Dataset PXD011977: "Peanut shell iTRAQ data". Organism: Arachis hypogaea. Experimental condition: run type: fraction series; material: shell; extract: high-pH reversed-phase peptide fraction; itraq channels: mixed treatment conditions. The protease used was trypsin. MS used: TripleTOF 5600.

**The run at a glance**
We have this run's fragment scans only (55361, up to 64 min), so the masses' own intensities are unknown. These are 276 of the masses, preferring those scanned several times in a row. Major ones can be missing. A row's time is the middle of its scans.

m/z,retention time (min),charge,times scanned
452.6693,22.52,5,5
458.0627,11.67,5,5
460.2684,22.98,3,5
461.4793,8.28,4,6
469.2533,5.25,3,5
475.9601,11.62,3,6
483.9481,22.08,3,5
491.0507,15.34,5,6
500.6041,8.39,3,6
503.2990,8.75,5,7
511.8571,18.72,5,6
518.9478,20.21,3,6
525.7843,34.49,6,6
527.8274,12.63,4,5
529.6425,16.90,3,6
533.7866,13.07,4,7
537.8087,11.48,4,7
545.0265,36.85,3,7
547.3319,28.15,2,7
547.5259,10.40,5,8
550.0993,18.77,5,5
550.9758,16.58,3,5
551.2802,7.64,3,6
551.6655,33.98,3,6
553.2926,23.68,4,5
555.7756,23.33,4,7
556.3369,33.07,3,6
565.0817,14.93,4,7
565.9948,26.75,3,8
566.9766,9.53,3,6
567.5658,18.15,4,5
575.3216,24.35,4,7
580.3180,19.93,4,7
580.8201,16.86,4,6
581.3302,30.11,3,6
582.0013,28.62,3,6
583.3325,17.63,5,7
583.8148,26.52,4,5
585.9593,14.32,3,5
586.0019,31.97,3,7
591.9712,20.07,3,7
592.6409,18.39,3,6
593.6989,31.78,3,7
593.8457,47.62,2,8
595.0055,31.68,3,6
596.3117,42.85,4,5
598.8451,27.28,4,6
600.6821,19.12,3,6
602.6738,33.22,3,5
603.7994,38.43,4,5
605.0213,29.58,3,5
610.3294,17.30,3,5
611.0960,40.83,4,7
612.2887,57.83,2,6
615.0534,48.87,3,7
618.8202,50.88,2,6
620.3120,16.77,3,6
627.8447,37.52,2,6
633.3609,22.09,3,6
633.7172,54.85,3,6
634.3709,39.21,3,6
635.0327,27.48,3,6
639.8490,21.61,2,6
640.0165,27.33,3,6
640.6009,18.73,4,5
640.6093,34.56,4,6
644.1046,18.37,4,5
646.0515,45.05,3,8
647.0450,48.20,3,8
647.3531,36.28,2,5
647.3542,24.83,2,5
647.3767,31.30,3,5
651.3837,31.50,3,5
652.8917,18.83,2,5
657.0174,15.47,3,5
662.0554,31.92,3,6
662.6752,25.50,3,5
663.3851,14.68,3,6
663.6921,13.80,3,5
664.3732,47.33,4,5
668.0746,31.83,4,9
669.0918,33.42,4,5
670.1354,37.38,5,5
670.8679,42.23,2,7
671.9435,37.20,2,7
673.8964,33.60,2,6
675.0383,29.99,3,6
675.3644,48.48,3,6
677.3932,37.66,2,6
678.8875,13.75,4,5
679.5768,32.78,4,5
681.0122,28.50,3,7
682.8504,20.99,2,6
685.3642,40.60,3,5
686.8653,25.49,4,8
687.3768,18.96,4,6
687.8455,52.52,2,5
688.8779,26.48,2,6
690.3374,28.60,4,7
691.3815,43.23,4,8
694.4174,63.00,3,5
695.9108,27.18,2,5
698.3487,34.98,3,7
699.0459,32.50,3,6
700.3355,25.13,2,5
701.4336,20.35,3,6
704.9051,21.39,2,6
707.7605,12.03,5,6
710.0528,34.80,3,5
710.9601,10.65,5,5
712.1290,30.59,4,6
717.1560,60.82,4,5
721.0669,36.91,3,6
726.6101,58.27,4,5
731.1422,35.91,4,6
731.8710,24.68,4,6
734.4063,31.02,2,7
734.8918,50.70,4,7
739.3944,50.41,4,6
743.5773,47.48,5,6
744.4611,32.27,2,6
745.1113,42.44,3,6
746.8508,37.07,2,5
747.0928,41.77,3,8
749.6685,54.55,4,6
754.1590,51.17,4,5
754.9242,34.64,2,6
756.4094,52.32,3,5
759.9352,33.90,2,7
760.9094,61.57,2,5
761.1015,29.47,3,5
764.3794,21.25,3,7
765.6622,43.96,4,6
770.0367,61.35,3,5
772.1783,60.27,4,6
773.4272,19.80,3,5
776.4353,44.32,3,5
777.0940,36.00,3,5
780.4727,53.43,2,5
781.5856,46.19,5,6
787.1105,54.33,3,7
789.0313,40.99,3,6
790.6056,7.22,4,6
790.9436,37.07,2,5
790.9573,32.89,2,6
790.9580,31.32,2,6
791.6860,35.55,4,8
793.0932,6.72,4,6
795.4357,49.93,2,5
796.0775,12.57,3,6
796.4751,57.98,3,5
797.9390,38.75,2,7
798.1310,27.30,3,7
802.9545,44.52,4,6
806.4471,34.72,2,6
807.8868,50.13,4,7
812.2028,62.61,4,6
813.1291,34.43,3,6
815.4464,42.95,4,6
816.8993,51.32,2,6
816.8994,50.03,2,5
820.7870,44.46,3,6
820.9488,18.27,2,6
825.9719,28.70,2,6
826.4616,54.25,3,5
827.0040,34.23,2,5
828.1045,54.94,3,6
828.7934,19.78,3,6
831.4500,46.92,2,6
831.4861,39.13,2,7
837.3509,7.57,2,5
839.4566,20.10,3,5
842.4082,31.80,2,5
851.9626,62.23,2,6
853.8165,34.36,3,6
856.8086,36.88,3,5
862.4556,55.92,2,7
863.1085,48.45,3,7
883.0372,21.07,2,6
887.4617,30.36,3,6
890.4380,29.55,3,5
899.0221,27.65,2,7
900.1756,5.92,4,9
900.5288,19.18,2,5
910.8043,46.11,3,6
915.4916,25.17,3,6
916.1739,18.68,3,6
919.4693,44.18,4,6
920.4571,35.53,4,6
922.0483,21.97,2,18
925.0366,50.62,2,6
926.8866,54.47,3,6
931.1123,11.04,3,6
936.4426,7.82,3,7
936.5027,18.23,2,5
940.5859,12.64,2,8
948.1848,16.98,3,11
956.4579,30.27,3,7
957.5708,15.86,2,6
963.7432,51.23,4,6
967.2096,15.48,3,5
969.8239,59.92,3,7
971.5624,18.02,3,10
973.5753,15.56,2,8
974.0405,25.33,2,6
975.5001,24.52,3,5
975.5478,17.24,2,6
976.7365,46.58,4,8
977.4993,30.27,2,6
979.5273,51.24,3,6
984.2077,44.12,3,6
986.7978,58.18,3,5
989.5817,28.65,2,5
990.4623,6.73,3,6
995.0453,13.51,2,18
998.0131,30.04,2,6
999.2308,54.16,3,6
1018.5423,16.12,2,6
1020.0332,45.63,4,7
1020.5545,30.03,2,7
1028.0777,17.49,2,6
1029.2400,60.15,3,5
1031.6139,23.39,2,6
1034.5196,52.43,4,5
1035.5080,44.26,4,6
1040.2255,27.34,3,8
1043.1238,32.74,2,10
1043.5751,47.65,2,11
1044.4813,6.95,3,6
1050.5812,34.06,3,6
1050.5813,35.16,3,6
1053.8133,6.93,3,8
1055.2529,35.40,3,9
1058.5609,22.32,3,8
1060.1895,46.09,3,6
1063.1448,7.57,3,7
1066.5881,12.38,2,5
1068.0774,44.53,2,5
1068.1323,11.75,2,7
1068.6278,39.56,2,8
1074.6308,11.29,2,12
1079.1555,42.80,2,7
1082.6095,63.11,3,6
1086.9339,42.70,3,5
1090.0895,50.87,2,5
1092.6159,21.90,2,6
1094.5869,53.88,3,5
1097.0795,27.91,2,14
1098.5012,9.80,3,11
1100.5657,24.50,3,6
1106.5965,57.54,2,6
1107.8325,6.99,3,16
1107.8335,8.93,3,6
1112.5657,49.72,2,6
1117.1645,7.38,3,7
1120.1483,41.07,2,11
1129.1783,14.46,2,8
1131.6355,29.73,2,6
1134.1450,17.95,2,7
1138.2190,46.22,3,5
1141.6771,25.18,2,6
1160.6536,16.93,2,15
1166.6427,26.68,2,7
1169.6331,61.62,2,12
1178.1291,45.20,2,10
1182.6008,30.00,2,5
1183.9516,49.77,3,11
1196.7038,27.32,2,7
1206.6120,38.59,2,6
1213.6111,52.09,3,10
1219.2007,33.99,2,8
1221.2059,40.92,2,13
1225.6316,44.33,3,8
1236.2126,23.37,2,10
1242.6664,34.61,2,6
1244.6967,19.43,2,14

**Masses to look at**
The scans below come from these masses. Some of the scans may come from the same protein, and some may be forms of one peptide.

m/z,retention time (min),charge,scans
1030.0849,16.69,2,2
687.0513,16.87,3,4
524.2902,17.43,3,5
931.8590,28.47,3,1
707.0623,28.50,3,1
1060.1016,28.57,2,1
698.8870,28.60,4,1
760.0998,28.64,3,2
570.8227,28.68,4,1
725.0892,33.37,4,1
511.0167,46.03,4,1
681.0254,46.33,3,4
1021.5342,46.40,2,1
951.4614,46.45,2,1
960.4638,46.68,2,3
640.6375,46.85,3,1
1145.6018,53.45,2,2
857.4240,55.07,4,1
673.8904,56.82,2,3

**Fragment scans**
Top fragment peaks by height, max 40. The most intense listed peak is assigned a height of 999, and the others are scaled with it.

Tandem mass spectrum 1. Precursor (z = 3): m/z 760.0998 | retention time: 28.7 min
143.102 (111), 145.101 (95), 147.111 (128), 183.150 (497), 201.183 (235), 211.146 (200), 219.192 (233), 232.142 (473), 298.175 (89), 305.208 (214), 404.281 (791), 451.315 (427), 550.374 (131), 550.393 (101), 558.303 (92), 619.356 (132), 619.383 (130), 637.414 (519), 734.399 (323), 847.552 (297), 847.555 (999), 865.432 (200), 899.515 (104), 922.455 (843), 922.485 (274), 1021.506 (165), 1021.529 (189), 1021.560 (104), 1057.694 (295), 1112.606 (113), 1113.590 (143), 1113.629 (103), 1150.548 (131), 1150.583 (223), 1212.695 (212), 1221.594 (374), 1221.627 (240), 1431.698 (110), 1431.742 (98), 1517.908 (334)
Sequence: (+304.21)-VSQDMGVEAPIPISVK(+304.21), probability 99%
Protein: Mitochondrial Rho GTPase (DS421_19g652850, A0A6B9V6X6)
Fragment ions: 183.150 -> int(PI-CO) | 211.146 -> int(PI) | 298.175 -> int(PIS) | 404.281 -> b1 | 451.315 -> y1 | 550.393 -> y2 | 619.383 -> b3 | 637.414 -> y3 | 734.399 -> b4 | 847.555 -> y5 | 865.432 -> b5 | 922.455 -> b6 | 1021.529 -> b7 | 1057.694 -> y7 | 1150.583 -> b8 | 1221.594 -> b9 | 1431.742 -> b11

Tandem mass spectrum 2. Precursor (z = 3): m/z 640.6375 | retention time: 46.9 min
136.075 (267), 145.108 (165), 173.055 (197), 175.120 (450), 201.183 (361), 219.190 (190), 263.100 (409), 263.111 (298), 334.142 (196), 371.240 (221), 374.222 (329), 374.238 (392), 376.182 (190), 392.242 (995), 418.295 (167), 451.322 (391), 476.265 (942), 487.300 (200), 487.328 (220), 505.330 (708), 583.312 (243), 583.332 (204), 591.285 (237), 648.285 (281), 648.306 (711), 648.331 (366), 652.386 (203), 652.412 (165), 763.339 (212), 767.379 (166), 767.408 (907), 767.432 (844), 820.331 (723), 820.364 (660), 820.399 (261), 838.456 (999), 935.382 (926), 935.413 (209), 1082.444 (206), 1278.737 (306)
Sequence: (+304.21)-SIFDAFDGDGDGMLR, probability 99%
Protein: Mitochondrial Rho GTPase (DS421_19g652850, A0A6B9V6X6)
Fragment ions: 173.055 -> int(DG) | 175.120 -> y1 | 263.100 -> int(FD) | 376.182 -> int(IFD) | 392.242 -> b1 | 476.265 -> y4 | 505.330 -> b2 | 591.285 -> y5 | 648.306 -> y6 | 652.386 -> b3 | 763.339 -> y7 | 767.432 -> b4 | 820.364 -> y8 | 838.456 -> b5 | 935.382 -> y9 | 1082.444 -> y10

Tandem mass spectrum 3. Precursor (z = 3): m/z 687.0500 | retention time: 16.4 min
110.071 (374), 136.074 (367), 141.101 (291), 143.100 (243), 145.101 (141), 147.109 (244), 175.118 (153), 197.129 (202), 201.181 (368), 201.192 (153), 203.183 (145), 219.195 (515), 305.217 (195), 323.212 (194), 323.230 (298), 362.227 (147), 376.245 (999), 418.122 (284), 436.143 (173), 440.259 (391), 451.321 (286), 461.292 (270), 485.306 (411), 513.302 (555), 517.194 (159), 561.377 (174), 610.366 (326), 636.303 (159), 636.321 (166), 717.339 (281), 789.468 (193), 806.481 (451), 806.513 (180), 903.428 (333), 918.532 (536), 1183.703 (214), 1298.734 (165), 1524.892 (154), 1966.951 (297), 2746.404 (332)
Sequence: (+304.21)-GVVTQEYATPVAVPPAR, probability 90%
Protein: Bet v I/Major latex protein domain-containing protein (Ahy_Scaffold6g108207, A0A444WPL4)
Fragment ions: 136.074 -> imm(Y) | 175.118 -> y1 | 362.227 -> b1 | 440.259 -> y4 | 461.292 -> b2 | 610.366 -> y6 | 789.468 -> b5 | 806.481 -> y8 | 918.532 -> b6

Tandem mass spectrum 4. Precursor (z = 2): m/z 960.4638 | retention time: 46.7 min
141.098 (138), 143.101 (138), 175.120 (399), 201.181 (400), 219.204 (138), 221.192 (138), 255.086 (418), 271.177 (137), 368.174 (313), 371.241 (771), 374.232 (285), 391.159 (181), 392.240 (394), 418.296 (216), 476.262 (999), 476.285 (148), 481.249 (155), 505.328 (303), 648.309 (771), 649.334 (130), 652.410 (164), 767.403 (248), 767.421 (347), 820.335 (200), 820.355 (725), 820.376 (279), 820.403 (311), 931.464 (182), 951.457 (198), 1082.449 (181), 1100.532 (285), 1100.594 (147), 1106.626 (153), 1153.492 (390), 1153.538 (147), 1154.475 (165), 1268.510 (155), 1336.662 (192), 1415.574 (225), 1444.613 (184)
Same neutral mass as scan 2, in a different charge state and at about the same time. The peaks in common include scan 2's b1, b2, b4, y1, y4, y6, y8 and y10.
Sequence: (+304.21)-SIFDAFDGDGDGMLR, probability 99%
Protein: Mitochondrial Rho GTPase (DS421_19g652850, A0A6B9V6X6)
Fragment ions: 175.120 -> y1 | 271.177 -> y2-NH3 | 391.159 -> int(AFDG) | 392.240 -> b1 | 476.262 -> y4 | 505.328 -> b2 | 648.309 -> y6 | 767.421 -> b4 | 820.355 -> y8 | 951.457 -> prec-H2O 2+ | 1082.449 -> y10 | 1100.532 -> b7 | 1153.492 -> y11 | 1268.510 -> y12 | 1415.574 -> y13

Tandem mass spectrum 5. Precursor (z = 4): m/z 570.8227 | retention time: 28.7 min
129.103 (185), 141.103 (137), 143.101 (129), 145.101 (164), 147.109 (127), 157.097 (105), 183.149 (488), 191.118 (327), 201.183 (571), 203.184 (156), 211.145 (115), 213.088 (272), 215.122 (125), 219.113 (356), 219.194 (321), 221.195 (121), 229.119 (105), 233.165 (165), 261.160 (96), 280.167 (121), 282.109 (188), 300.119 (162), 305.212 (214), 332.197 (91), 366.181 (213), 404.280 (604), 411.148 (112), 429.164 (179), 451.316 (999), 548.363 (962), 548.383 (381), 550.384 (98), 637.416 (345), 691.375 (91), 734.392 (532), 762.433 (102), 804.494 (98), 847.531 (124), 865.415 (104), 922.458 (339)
Sequence: (+304.21)-VSQDMGVEAPIPISVK(+304.21) isolated at M+2, probability 90%
Protein: Mitochondrial Rho GTPase (DS421_19g652850, A0A6B9V6X6)
Fragment ions: 305.212 -> tag ion | 404.280 -> b1 | 451.316 -> y1 | 550.384 -> y2 | 637.416 -> y3 | 734.392 -> b4 | 922.458 -> b6

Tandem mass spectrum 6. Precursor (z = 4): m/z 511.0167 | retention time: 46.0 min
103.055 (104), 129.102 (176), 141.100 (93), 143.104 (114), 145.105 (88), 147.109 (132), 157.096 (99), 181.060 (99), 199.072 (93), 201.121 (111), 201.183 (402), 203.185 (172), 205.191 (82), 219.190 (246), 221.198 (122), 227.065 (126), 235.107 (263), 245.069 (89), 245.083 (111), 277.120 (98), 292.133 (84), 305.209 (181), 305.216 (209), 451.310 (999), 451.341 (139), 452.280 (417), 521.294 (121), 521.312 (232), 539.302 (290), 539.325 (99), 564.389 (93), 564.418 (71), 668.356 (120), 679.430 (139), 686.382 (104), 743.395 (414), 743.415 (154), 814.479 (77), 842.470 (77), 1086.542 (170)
Sequence: (+304.21)-FSFGVEDFEDLK(+304.21), probability 99%
Protein: plant cystathionine gamma-synthase (Ahy_B04g073227, A0A444ZQ45)
Fragment ions: 452.280 -> b1 | 679.430 -> y3 | 686.382 -> b3 | 743.395 -> b4 | 814.479 -> a5 | 842.470 -> b5 | 1086.542 -> b7

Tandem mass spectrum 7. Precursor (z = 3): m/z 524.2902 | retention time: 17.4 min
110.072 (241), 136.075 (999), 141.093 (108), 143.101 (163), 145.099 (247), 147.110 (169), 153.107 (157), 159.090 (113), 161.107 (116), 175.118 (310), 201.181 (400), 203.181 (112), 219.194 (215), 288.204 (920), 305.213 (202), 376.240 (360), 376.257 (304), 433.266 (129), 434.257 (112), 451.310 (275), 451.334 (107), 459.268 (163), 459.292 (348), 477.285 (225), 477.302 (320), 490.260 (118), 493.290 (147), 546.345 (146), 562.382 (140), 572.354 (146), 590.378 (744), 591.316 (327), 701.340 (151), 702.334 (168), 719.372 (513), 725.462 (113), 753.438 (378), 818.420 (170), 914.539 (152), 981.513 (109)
Sequence: (+304.21)-ATLYVQTSDLR, probability 99%
Protein: GH10 domain-containing protein (Ahy_B06g085868, A0A444YVW6)
Fragment ions: 136.075 -> imm(Y) | 175.118 -> y1 | 288.204 -> y2 | 305.213 -> tag ion | 376.257 -> b1 | 459.292 -> b2-H2O | 477.302 -> b2 | 490.260 -> y4 | 562.382 -> a3 | 590.378 -> b3 | 591.316 -> y5 | 702.334 -> y6-NH3 | 719.372 -> y6 | 753.438 -> b4 | 981.513 -> y8

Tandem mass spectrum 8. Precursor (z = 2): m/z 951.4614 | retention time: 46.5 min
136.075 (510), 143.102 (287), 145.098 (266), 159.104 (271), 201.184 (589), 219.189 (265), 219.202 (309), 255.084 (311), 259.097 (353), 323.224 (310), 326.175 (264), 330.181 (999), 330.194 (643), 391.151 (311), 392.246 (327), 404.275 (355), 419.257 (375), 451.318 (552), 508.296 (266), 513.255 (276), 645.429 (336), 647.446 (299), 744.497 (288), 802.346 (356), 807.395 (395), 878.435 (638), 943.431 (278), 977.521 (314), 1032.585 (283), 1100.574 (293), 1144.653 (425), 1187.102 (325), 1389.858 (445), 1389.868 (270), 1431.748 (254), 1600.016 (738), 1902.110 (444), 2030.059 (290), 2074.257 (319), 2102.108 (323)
Sequence: (+304.21)-SIFDAFDGDGD(-18.01)GMLR, probability 15%; else (+304.21)-SIFDAFDGD(-18.01)GDGMLR, probability 15%; else none of these, probability 70%
The doubt is over which residue is modified.
Protein: Mitochondrial Rho GTPase (DS421_19g652850, A0A6B9V6X6), if the peptide is right
Fragment ions (best match): 392.246 -> b1 | 802.346 -> y8 | 1100.574 -> b7

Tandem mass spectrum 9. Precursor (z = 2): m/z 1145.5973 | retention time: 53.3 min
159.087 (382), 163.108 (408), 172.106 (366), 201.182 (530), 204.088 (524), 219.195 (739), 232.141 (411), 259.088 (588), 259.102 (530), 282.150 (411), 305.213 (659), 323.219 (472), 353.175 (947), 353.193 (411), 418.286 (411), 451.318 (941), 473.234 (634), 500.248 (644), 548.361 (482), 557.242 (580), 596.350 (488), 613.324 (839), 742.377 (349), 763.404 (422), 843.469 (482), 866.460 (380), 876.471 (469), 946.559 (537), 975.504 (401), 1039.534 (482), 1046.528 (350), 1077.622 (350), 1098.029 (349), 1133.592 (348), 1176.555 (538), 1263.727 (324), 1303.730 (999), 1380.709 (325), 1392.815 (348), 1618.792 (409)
Sequence: no reliable match

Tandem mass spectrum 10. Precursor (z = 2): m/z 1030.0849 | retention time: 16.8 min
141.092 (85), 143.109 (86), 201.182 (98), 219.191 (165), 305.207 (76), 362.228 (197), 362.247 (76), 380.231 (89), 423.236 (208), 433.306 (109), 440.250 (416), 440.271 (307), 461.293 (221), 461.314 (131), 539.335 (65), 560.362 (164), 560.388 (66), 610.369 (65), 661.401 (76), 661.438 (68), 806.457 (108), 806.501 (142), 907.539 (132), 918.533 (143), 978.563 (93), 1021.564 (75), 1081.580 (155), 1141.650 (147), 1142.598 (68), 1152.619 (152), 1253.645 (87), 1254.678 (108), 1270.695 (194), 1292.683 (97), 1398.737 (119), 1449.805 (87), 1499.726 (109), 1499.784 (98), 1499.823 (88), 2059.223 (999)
Same neutral mass as scan 3, in a different charge state and at about the same time. Recurring here: that scan's b1, b6 and y6.
Sequence: (+304.21)-GVVTQEYATPVAVPPAR, probability 99%
Protein: Bet v I/Major latex protein domain-containing protein (Ahy_Scaffold6g108207, A0A444WPL4)
Fragment ions: 362.228 -> b1 | 423.236 -> y4-NH3 | 433.306 -> a2 | 539.335 -> y5 | 560.362 -> b3 | 610.369 -> y6 | 806.501 -> y8 | 907.539 -> y9 | 918.533 -> b6 | 978.563 -> y10 | 1021.564 -> prec-NH3 2+ | 1081.580 -> b7 | 1141.650 -> y11 | 1152.619 -> b8 | 1253.645 -> b9 | 1270.695 -> y12 | 1398.737 -> y13 | 1449.805 -> b11 | 1499.784 -> y14

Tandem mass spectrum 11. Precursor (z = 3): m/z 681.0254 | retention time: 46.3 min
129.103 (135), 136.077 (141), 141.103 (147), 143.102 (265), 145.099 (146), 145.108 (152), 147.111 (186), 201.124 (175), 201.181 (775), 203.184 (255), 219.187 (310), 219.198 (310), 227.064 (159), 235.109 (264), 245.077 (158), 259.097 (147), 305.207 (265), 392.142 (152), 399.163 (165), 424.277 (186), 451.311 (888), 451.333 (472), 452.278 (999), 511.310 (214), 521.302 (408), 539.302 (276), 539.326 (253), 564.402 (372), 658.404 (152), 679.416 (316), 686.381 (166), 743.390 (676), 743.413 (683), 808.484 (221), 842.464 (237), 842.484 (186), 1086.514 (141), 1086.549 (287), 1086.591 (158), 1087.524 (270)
The same neutral mass as scan 6, in a different charge state and at about the same time. Shared peaks include scan 6's b1, b3, b4, b5, b7 and y3.
Sequence: (+304.21)-FSFGVEDFEDLK(+304.21), probability 99%
Protein: plant cystathionine gamma-synthase (Ahy_B04g073227, A0A444ZQ45)
Fragment ions: 227.064 -> int(ED-H2O) | 235.109 -> int(SF) | 245.077 -> int(ED) | 392.142 -> int(EDF) | 451.311 -> y1 | 452.278 -> b1 | 511.310 -> a2 | 521.302 -> b2-H2O | 564.402 -> y2 | 679.416 -> y3 | 686.381 -> b3 | 743.413 -> b4 | 808.484 -> y4 | 842.464 -> b5 | 1086.549 -> b7

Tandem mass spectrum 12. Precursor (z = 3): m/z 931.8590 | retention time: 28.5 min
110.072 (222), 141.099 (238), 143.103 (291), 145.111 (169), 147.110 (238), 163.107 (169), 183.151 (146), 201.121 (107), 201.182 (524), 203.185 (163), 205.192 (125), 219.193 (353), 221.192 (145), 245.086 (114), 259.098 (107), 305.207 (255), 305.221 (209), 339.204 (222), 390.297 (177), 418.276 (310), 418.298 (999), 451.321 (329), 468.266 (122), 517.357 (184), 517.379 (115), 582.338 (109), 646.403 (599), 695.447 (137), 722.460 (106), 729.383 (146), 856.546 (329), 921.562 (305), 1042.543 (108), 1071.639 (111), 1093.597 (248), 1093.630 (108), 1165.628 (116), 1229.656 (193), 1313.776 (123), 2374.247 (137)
Sequence: (+304.21)-IVEPIQSIEFTHGDGAAGTIK(+304.21) isolated at M+2, probability 99%
Protein: Bet v I/Major latex protein domain-containing protein (Ahy_Scaffold6g108207, A0A444WPL4)
Fragment ions: 110.072 -> imm(H) | 339.204 -> int(PIQ) | 390.297 -> a1 | 418.298 -> b1 | 451.321 -> y1 | 517.357 -> b2 | 646.403 -> b3 | 722.460 -> y4 | 856.546 -> b5 | 921.562 -> y7 | 1071.639 -> b7 | 1093.630 -> y9 | 1313.776 -> b9 | 2374.247 -> y20

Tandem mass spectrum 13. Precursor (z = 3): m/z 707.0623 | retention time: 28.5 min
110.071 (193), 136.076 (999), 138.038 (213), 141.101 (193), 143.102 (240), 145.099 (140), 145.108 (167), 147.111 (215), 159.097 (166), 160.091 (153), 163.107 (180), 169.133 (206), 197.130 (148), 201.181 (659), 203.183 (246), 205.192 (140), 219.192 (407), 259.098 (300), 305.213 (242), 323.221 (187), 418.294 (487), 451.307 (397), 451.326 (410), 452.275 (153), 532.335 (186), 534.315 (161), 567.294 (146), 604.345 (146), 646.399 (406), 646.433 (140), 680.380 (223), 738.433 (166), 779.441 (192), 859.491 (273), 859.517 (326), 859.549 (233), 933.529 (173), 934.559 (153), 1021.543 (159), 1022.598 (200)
Sequence: (+304.21)-IIDVNYYPVDTAK(+304.21), probability 99%
Protein: Ribonucleoside-diphosphate reductase (Ahy_B03g063582, A0A444ZXS7)
Fragment ions: 136.076 -> imm(Y) | 305.213 -> tag ion | 418.294 -> b1 | 451.326 -> y1 | 646.399 -> b3 | 738.433 -> y4 | 859.517 -> b5 | 934.559 -> y6 | 1022.598 -> b6

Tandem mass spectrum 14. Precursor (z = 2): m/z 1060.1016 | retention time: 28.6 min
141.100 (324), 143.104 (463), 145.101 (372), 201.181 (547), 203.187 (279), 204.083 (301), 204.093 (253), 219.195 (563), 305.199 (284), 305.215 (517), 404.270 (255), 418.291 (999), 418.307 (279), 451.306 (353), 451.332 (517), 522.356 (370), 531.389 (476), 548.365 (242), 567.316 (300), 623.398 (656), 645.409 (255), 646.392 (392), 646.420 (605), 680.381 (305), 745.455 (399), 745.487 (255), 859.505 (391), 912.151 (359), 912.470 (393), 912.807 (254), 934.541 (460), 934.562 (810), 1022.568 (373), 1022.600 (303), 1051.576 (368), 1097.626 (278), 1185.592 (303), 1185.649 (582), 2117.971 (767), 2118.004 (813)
Same neutral mass as scan 13, at another charge and at about the same time. Shared peaks include scan 13's b1, b5 and y6.
Sequence: (+304.21)-IIDVNYYPVDTAK(+304.21), probability 99%
Protein: Ribonucleoside-diphosphate reductase (Ahy_B03g063582, A0A444ZXS7)
Fragment ions: 305.215 -> tag ion | 418.291 -> b1 | 522.356 -> y2 | 531.389 -> b2 | 623.398 -> y3 | 646.420 -> b3 | 745.487 -> b4 | 859.505 -> b5 | 934.541 -> y6 | 1022.568 -> b6 | 1051.576 -> prec-NH3 2+ | 1097.626 -> y7 | 1185.649 -> b7

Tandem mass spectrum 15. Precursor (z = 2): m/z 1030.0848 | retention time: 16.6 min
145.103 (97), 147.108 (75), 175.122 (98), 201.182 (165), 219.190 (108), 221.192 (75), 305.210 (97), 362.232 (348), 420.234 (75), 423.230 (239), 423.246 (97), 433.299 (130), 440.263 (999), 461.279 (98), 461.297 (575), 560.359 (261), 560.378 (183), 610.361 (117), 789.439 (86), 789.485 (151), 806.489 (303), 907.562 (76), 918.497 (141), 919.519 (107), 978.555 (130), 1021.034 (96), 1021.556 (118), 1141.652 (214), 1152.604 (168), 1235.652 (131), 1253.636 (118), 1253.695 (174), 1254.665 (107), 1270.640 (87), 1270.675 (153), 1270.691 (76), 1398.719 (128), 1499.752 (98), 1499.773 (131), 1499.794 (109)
Same precursor as scan 10 and at about the same time. Recurring here: that scan's b8, y6, y8, y10, y11, y12, y13 and y14.
Sequence: (+304.21)-GVVTQEYATPVAVPPAR, probability 99%
Protein: Bet v I/Major latex protein domain-containing protein (Ahy_Scaffold6g108207, A0A444WPL4)
Fragment ions: 175.122 -> y1 | 305.210 -> tag ion | 362.232 -> b1 | 423.230 -> y4-NH3 | 440.263 -> y4 | 461.297 -> b2 | 560.378 -> b3 | 610.361 -> y6 | 789.485 -> b5 | 806.489 -> y8 | 978.555 -> y10 | 1021.556 -> prec-NH3 2+ | 1141.652 -> y11 | 1152.604 -> b8 | 1235.652 -> b9-H2O | 1253.636 -> y12-NH3 | 1270.675 -> y12 | 1398.719 -> y13 | 1499.794 -> y14

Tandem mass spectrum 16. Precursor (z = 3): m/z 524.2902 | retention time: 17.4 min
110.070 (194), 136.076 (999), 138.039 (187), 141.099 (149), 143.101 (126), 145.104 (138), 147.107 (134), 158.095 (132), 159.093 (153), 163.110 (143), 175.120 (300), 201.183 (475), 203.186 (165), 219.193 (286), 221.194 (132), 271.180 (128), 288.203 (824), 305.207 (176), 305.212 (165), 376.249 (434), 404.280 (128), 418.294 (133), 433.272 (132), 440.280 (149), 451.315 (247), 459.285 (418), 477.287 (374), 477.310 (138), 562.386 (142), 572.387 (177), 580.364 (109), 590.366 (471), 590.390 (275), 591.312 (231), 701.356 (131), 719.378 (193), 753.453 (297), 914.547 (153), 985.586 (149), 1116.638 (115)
The same precursor as scan 7 and at about the same time. Recurring here: scan 7's b1, b3, b4, y1, y2, y5 and y6.
Sequence: (+304.21)-ATLYVQTSDLR, probability 99%
Protein: GH10 domain-containing protein (Ahy_B06g085868, A0A444YVW6)
Fragment ions: 136.076 -> imm(Y) | 158.095 -> y1-NH3 | 175.120 -> y1 | 271.180 -> y2-NH3 | 288.203 -> y2 | 305.212 -> tag ion | 376.249 -> b1 | 459.285 -> b2-H2O | 562.386 -> a3 | 590.390 -> b3 | 591.312 -> y5 | 701.356 -> y6-H2O | 719.378 -> y6 | 753.453 -> b4

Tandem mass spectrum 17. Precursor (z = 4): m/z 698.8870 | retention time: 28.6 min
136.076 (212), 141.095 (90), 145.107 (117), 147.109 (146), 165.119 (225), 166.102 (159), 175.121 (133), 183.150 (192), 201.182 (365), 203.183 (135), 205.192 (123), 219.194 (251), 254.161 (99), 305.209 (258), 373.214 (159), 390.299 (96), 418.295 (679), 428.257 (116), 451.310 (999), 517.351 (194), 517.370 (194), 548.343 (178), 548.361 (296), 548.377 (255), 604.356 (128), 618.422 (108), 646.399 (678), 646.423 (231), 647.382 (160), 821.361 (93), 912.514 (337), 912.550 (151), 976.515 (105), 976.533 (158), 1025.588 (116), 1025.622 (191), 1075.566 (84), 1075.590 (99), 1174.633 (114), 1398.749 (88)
Sequence: (+304.21)-IVEPIQSIEFTHGDGAAGTIK(+304.21) isolated at M+1, probability 30%; else none of these, probability 70%
Protein: Bet v I/Major latex protein domain-containing protein (Ahy_Scaffold6g108207, A0A444WPL4), if the peptide is right
Fragment ions: 390.299 -> a1 | 418.295 -> b1 | 451.310 -> y1 | 517.370 -> b2 | 618.422 -> a3 | 646.399 -> b3 | 1075.590 -> y9-H2O

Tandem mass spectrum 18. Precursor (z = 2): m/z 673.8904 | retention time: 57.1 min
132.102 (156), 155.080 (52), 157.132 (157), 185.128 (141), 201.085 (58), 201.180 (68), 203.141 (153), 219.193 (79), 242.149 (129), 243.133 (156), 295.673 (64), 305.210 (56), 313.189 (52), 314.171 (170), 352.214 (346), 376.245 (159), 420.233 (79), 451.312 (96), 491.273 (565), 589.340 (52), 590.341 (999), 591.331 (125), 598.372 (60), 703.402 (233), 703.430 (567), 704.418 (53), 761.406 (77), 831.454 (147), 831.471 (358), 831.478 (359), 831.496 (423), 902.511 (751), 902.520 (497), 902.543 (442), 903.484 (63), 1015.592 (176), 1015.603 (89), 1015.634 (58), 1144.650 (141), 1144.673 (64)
Sequence: (+304.21)-ADVLQALEAI, probability 99%
Protein: plant cystathionine gamma-synthase (Ahy_B04g073227, A0A444ZQ45)
Fragment ions: 132.102 -> y1 | 185.128 -> y2-H2O | 201.085 -> int(EA) | 203.141 -> y2 | 242.149 -> int(LQ) | 243.133 -> int(LE) | 305.210 -> tag ion | 313.189 -> int(LQA) | 314.171 -> y3-H2O | 376.245 -> b1 | 491.273 -> b2 | 590.341 -> b3 | 703.430 -> b4 | 831.496 -> b5 | 902.520 -> b6 | 1015.603 -> b7 | 1144.650 -> b8

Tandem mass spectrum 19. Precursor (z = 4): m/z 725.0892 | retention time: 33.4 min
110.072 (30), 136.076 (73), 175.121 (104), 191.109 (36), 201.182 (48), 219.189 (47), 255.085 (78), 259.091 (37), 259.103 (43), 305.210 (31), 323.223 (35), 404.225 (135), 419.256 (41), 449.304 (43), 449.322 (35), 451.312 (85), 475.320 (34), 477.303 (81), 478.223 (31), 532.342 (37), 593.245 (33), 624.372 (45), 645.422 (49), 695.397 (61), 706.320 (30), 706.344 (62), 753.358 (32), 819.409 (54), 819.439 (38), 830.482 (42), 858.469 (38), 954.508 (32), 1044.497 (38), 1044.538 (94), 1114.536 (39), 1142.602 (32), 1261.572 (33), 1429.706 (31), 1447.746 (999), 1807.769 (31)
Sequence: (+304.21)-LHFHDC(+57.02)FVN(+0.98)GC(+57.02)DASILLDDTSR, probability 75%; else (+304.21)-LHFHDC(+57.02)FVNGC(+57.02)DASILLDDTSR isolated at M+1, probability 5%; else none of these, probability 20%
Deamidation and a 13C precursor both add about 1 Da.
Protein: Peroxidase (Ahy_B07g088109, A0A444YDQ8), if the peptide is right
Fragment ions (best match): 110.072 -> imm(H) | 175.121 -> y1 | 305.210 -> tag ion | 478.223 -> y4 | 593.245 -> y5 | 706.344 -> y6 | 819.409 -> y7 | 954.508 -> b5 | 1114.536 -> b6 | 1807.769 -> b12

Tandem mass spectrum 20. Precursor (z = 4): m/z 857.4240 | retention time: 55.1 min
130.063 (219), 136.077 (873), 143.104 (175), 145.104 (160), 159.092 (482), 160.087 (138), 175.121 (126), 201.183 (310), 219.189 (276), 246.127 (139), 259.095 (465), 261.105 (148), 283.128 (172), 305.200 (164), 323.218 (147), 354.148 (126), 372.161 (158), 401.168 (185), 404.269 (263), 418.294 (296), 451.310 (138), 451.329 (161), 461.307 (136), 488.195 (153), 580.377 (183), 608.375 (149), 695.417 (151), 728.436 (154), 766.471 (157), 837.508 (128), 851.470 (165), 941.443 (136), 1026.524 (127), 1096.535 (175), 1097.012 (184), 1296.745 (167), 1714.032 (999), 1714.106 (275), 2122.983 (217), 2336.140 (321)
Sequence: no peptide assigned

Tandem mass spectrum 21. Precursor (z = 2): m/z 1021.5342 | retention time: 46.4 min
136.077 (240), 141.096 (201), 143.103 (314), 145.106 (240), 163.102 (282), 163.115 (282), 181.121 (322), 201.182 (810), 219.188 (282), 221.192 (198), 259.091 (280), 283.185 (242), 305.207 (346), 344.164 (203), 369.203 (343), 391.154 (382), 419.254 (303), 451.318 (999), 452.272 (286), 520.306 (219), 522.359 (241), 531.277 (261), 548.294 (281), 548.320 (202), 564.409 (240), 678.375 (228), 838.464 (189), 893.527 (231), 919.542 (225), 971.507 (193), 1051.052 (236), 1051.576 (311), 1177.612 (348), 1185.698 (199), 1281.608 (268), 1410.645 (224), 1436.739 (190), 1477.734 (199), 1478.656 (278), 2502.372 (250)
Sequence: (+304.21)-SAGNNNPSTSEDLK(+304.21), probability 60%; else none of these, probability 40%
Fragment ions: 451.318 -> y1 | 520.306 -> b3 | 564.409 -> y2 | 1478.656 -> b12

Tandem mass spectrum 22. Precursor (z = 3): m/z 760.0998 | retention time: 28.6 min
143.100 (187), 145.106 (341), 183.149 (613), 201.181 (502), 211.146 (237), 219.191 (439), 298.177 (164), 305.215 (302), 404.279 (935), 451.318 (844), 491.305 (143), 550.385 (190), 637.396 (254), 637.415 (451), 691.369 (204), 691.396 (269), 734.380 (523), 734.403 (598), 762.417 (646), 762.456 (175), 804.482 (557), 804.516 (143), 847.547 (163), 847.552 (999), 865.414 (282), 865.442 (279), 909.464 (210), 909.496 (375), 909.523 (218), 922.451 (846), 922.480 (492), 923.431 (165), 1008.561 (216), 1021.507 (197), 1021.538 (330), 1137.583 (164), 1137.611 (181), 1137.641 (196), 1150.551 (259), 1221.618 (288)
Same precursor as scan 1 and at about the same time. Recurring here: scan 1's b5, b6, b7, b9, y1, y2, y3 and y5.
Sequence: (+304.21)-VSQDMGVEAPIPISVK(+304.21), probability 99%
Protein: Mitochondrial Rho GTPase (DS421_19g652850, A0A6B9V6X6)
Fragment ions: 298.177 -> int(PIS) | 404.279 -> b1 | 451.318 -> y1 | 491.305 -> b2 | 550.385 -> y2 | 637.415 -> y3 | 734.403 -> b4 | 847.552 -> y5 | 865.442 -> b5 | 922.451 -> b6 | 1021.538 -> b7 | 1150.551 -> b8 | 1221.618 -> b9

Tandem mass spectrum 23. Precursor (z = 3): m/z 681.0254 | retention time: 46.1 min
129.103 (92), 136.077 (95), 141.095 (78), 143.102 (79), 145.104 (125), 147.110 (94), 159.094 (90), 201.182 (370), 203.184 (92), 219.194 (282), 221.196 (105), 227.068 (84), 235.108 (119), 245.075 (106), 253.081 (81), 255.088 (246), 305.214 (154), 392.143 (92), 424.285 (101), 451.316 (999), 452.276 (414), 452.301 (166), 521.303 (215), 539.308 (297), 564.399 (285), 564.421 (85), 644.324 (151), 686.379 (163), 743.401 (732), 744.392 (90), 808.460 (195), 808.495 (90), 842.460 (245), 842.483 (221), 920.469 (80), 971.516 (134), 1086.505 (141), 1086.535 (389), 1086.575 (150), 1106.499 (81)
Same precursor as scan 11 and at about the same time. Recurring here: that scan's b1, b3, b4, b5, b7, y1 and y2.
Sequence: (+304.21)-FSFGVEDFEDLK(+304.21), probability 99%
Protein: plant cystathionine gamma-synthase (Ahy_B04g073227, A0A444ZQ45)
Fragment ions: 235.108 -> int(SF) | 245.075 -> int(ED) | 392.143 -> int(EDF) | 424.285 -> a1 | 451.316 -> y1 | 452.276 -> b1 | 521.303 -> b2-H2O | 539.308 -> b2 | 564.399 -> y2 | 686.379 -> b3 | 743.401 -> b4 | 808.460 -> y4 | 842.460 -> b5 | 971.516 -> b6 | 1086.535 -> b7

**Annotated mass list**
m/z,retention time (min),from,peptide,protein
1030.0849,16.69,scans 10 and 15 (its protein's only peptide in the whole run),(+304.21)-GVVTQEYATPVAVPPAR,Bet v I/Major latex protein domain-containing protein (A0A444WPL4) (rests on one peptide)
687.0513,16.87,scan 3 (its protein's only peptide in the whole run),(+304.21)-GVVTQEYATPVAVPPAR,Bet v I/Major latex protein domain-containing protein (A0A444WPL4) (rests on one peptide)
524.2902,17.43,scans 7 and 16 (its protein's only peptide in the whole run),(+304.21)-ATLYVQTSDLR,GH10 domain-containing protein (A0A444YVW6) (rests on one peptide)
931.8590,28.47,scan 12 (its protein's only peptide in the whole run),(+304.21)-IVEPIQSIEFTHGDGAAGTIK(+304.21) isolated at M+2,Bet v I/Major latex protein domain-containing protein (A0A444WPL4) (rests on one peptide)
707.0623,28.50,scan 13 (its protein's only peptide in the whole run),(+304.21)-IIDVNYYPVDTAK(+304.21),Ribonucleoside-diphosphate reductase (A0A444ZXS7) (rests on one peptide)
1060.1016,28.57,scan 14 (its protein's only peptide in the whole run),(+304.21)-IIDVNYYPVDTAK(+304.21),Ribonucleoside-diphosphate reductase (A0A444ZXS7) (rests on one peptide)
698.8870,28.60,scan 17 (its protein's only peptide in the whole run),(+304.21)-IVEPIQSIEFTHGDGAAGTIK(+304.21) isolated at M+1 (only a guess),"Bet v I/Major latex protein domain-containing protein (A0A444WPL4), if the peptide is right (rests on one peptide)"
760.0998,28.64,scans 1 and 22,(+304.21)-VSQDMGVEAPIPISVK(+304.21),Mitochondrial Rho GTPase (A0A6B9V6X6)
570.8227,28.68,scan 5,(+304.21)-VSQDMGVEAPIPISVK(+304.21) isolated at M+2,Mitochondrial Rho GTPase (A0A6B9V6X6)
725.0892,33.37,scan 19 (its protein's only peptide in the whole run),(+304.21)-LHFHDC(+57.02)FVN(+0.98)GC(+57.02)DASILLDDTSR (uncertain),"Peroxidase (A0A444YDQ8), if the peptide is right (rests on one peptide)"
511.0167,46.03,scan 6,(+304.21)-FSFGVEDFEDLK(+304.21),plant cystathionine gamma-synthase (A0A444ZQ45)
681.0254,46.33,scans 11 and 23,(+304.21)-FSFGVEDFEDLK(+304.21),plant cystathionine gamma-synthase (A0A444ZQ45)
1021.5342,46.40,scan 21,(+304.21)-SAGNNNPSTSEDLK(+304.21) (uncertain),-
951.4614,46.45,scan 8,(+304.21)-SIFDAFDGDGD(-18.01)GMLR (only a guess),"Mitochondrial Rho GTPase (A0A6B9V6X6), if the peptide is right"
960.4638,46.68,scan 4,(+304.21)-SIFDAFDGDGDGMLR,Mitochondrial Rho GTPase (A0A6B9V6X6)
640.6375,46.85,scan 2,(+304.21)-SIFDAFDGDGDGMLR,Mitochondrial Rho GTPase (A0A6B9V6X6)
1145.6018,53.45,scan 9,unassigned,-
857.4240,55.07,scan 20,unassigned,-
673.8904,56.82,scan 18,(+304.21)-ADVLQALEAI,plant cystathionine gamma-synthase (A0A444ZQ45)

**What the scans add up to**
- Scans 1, 2, 4, 5 and 22: 2 peptides of Mitochondrial Rho GTPase (DS421_19g652850, A0A6B9V6X6). These scans cover residues 323-337 and 561-576 of its 671 residues. Scan 8 may belong here too.
- Scans 3, 10, 12 and 15: 2 peptides of Bet v I/Major latex protein domain-containing protein (Ahy_Scaffold6g108207, A0A444WPL4). These scans cover residues 2-18 and 34-54 of its 157 residues. Scan 17 may belong here too.
- Scans 6, 11, 18 and 23: 2 peptides of plant cystathionine gamma-synthase (Ahy_B04g073227, A0A444ZQ45). These scans cover residues 510-531 of its 531 residues.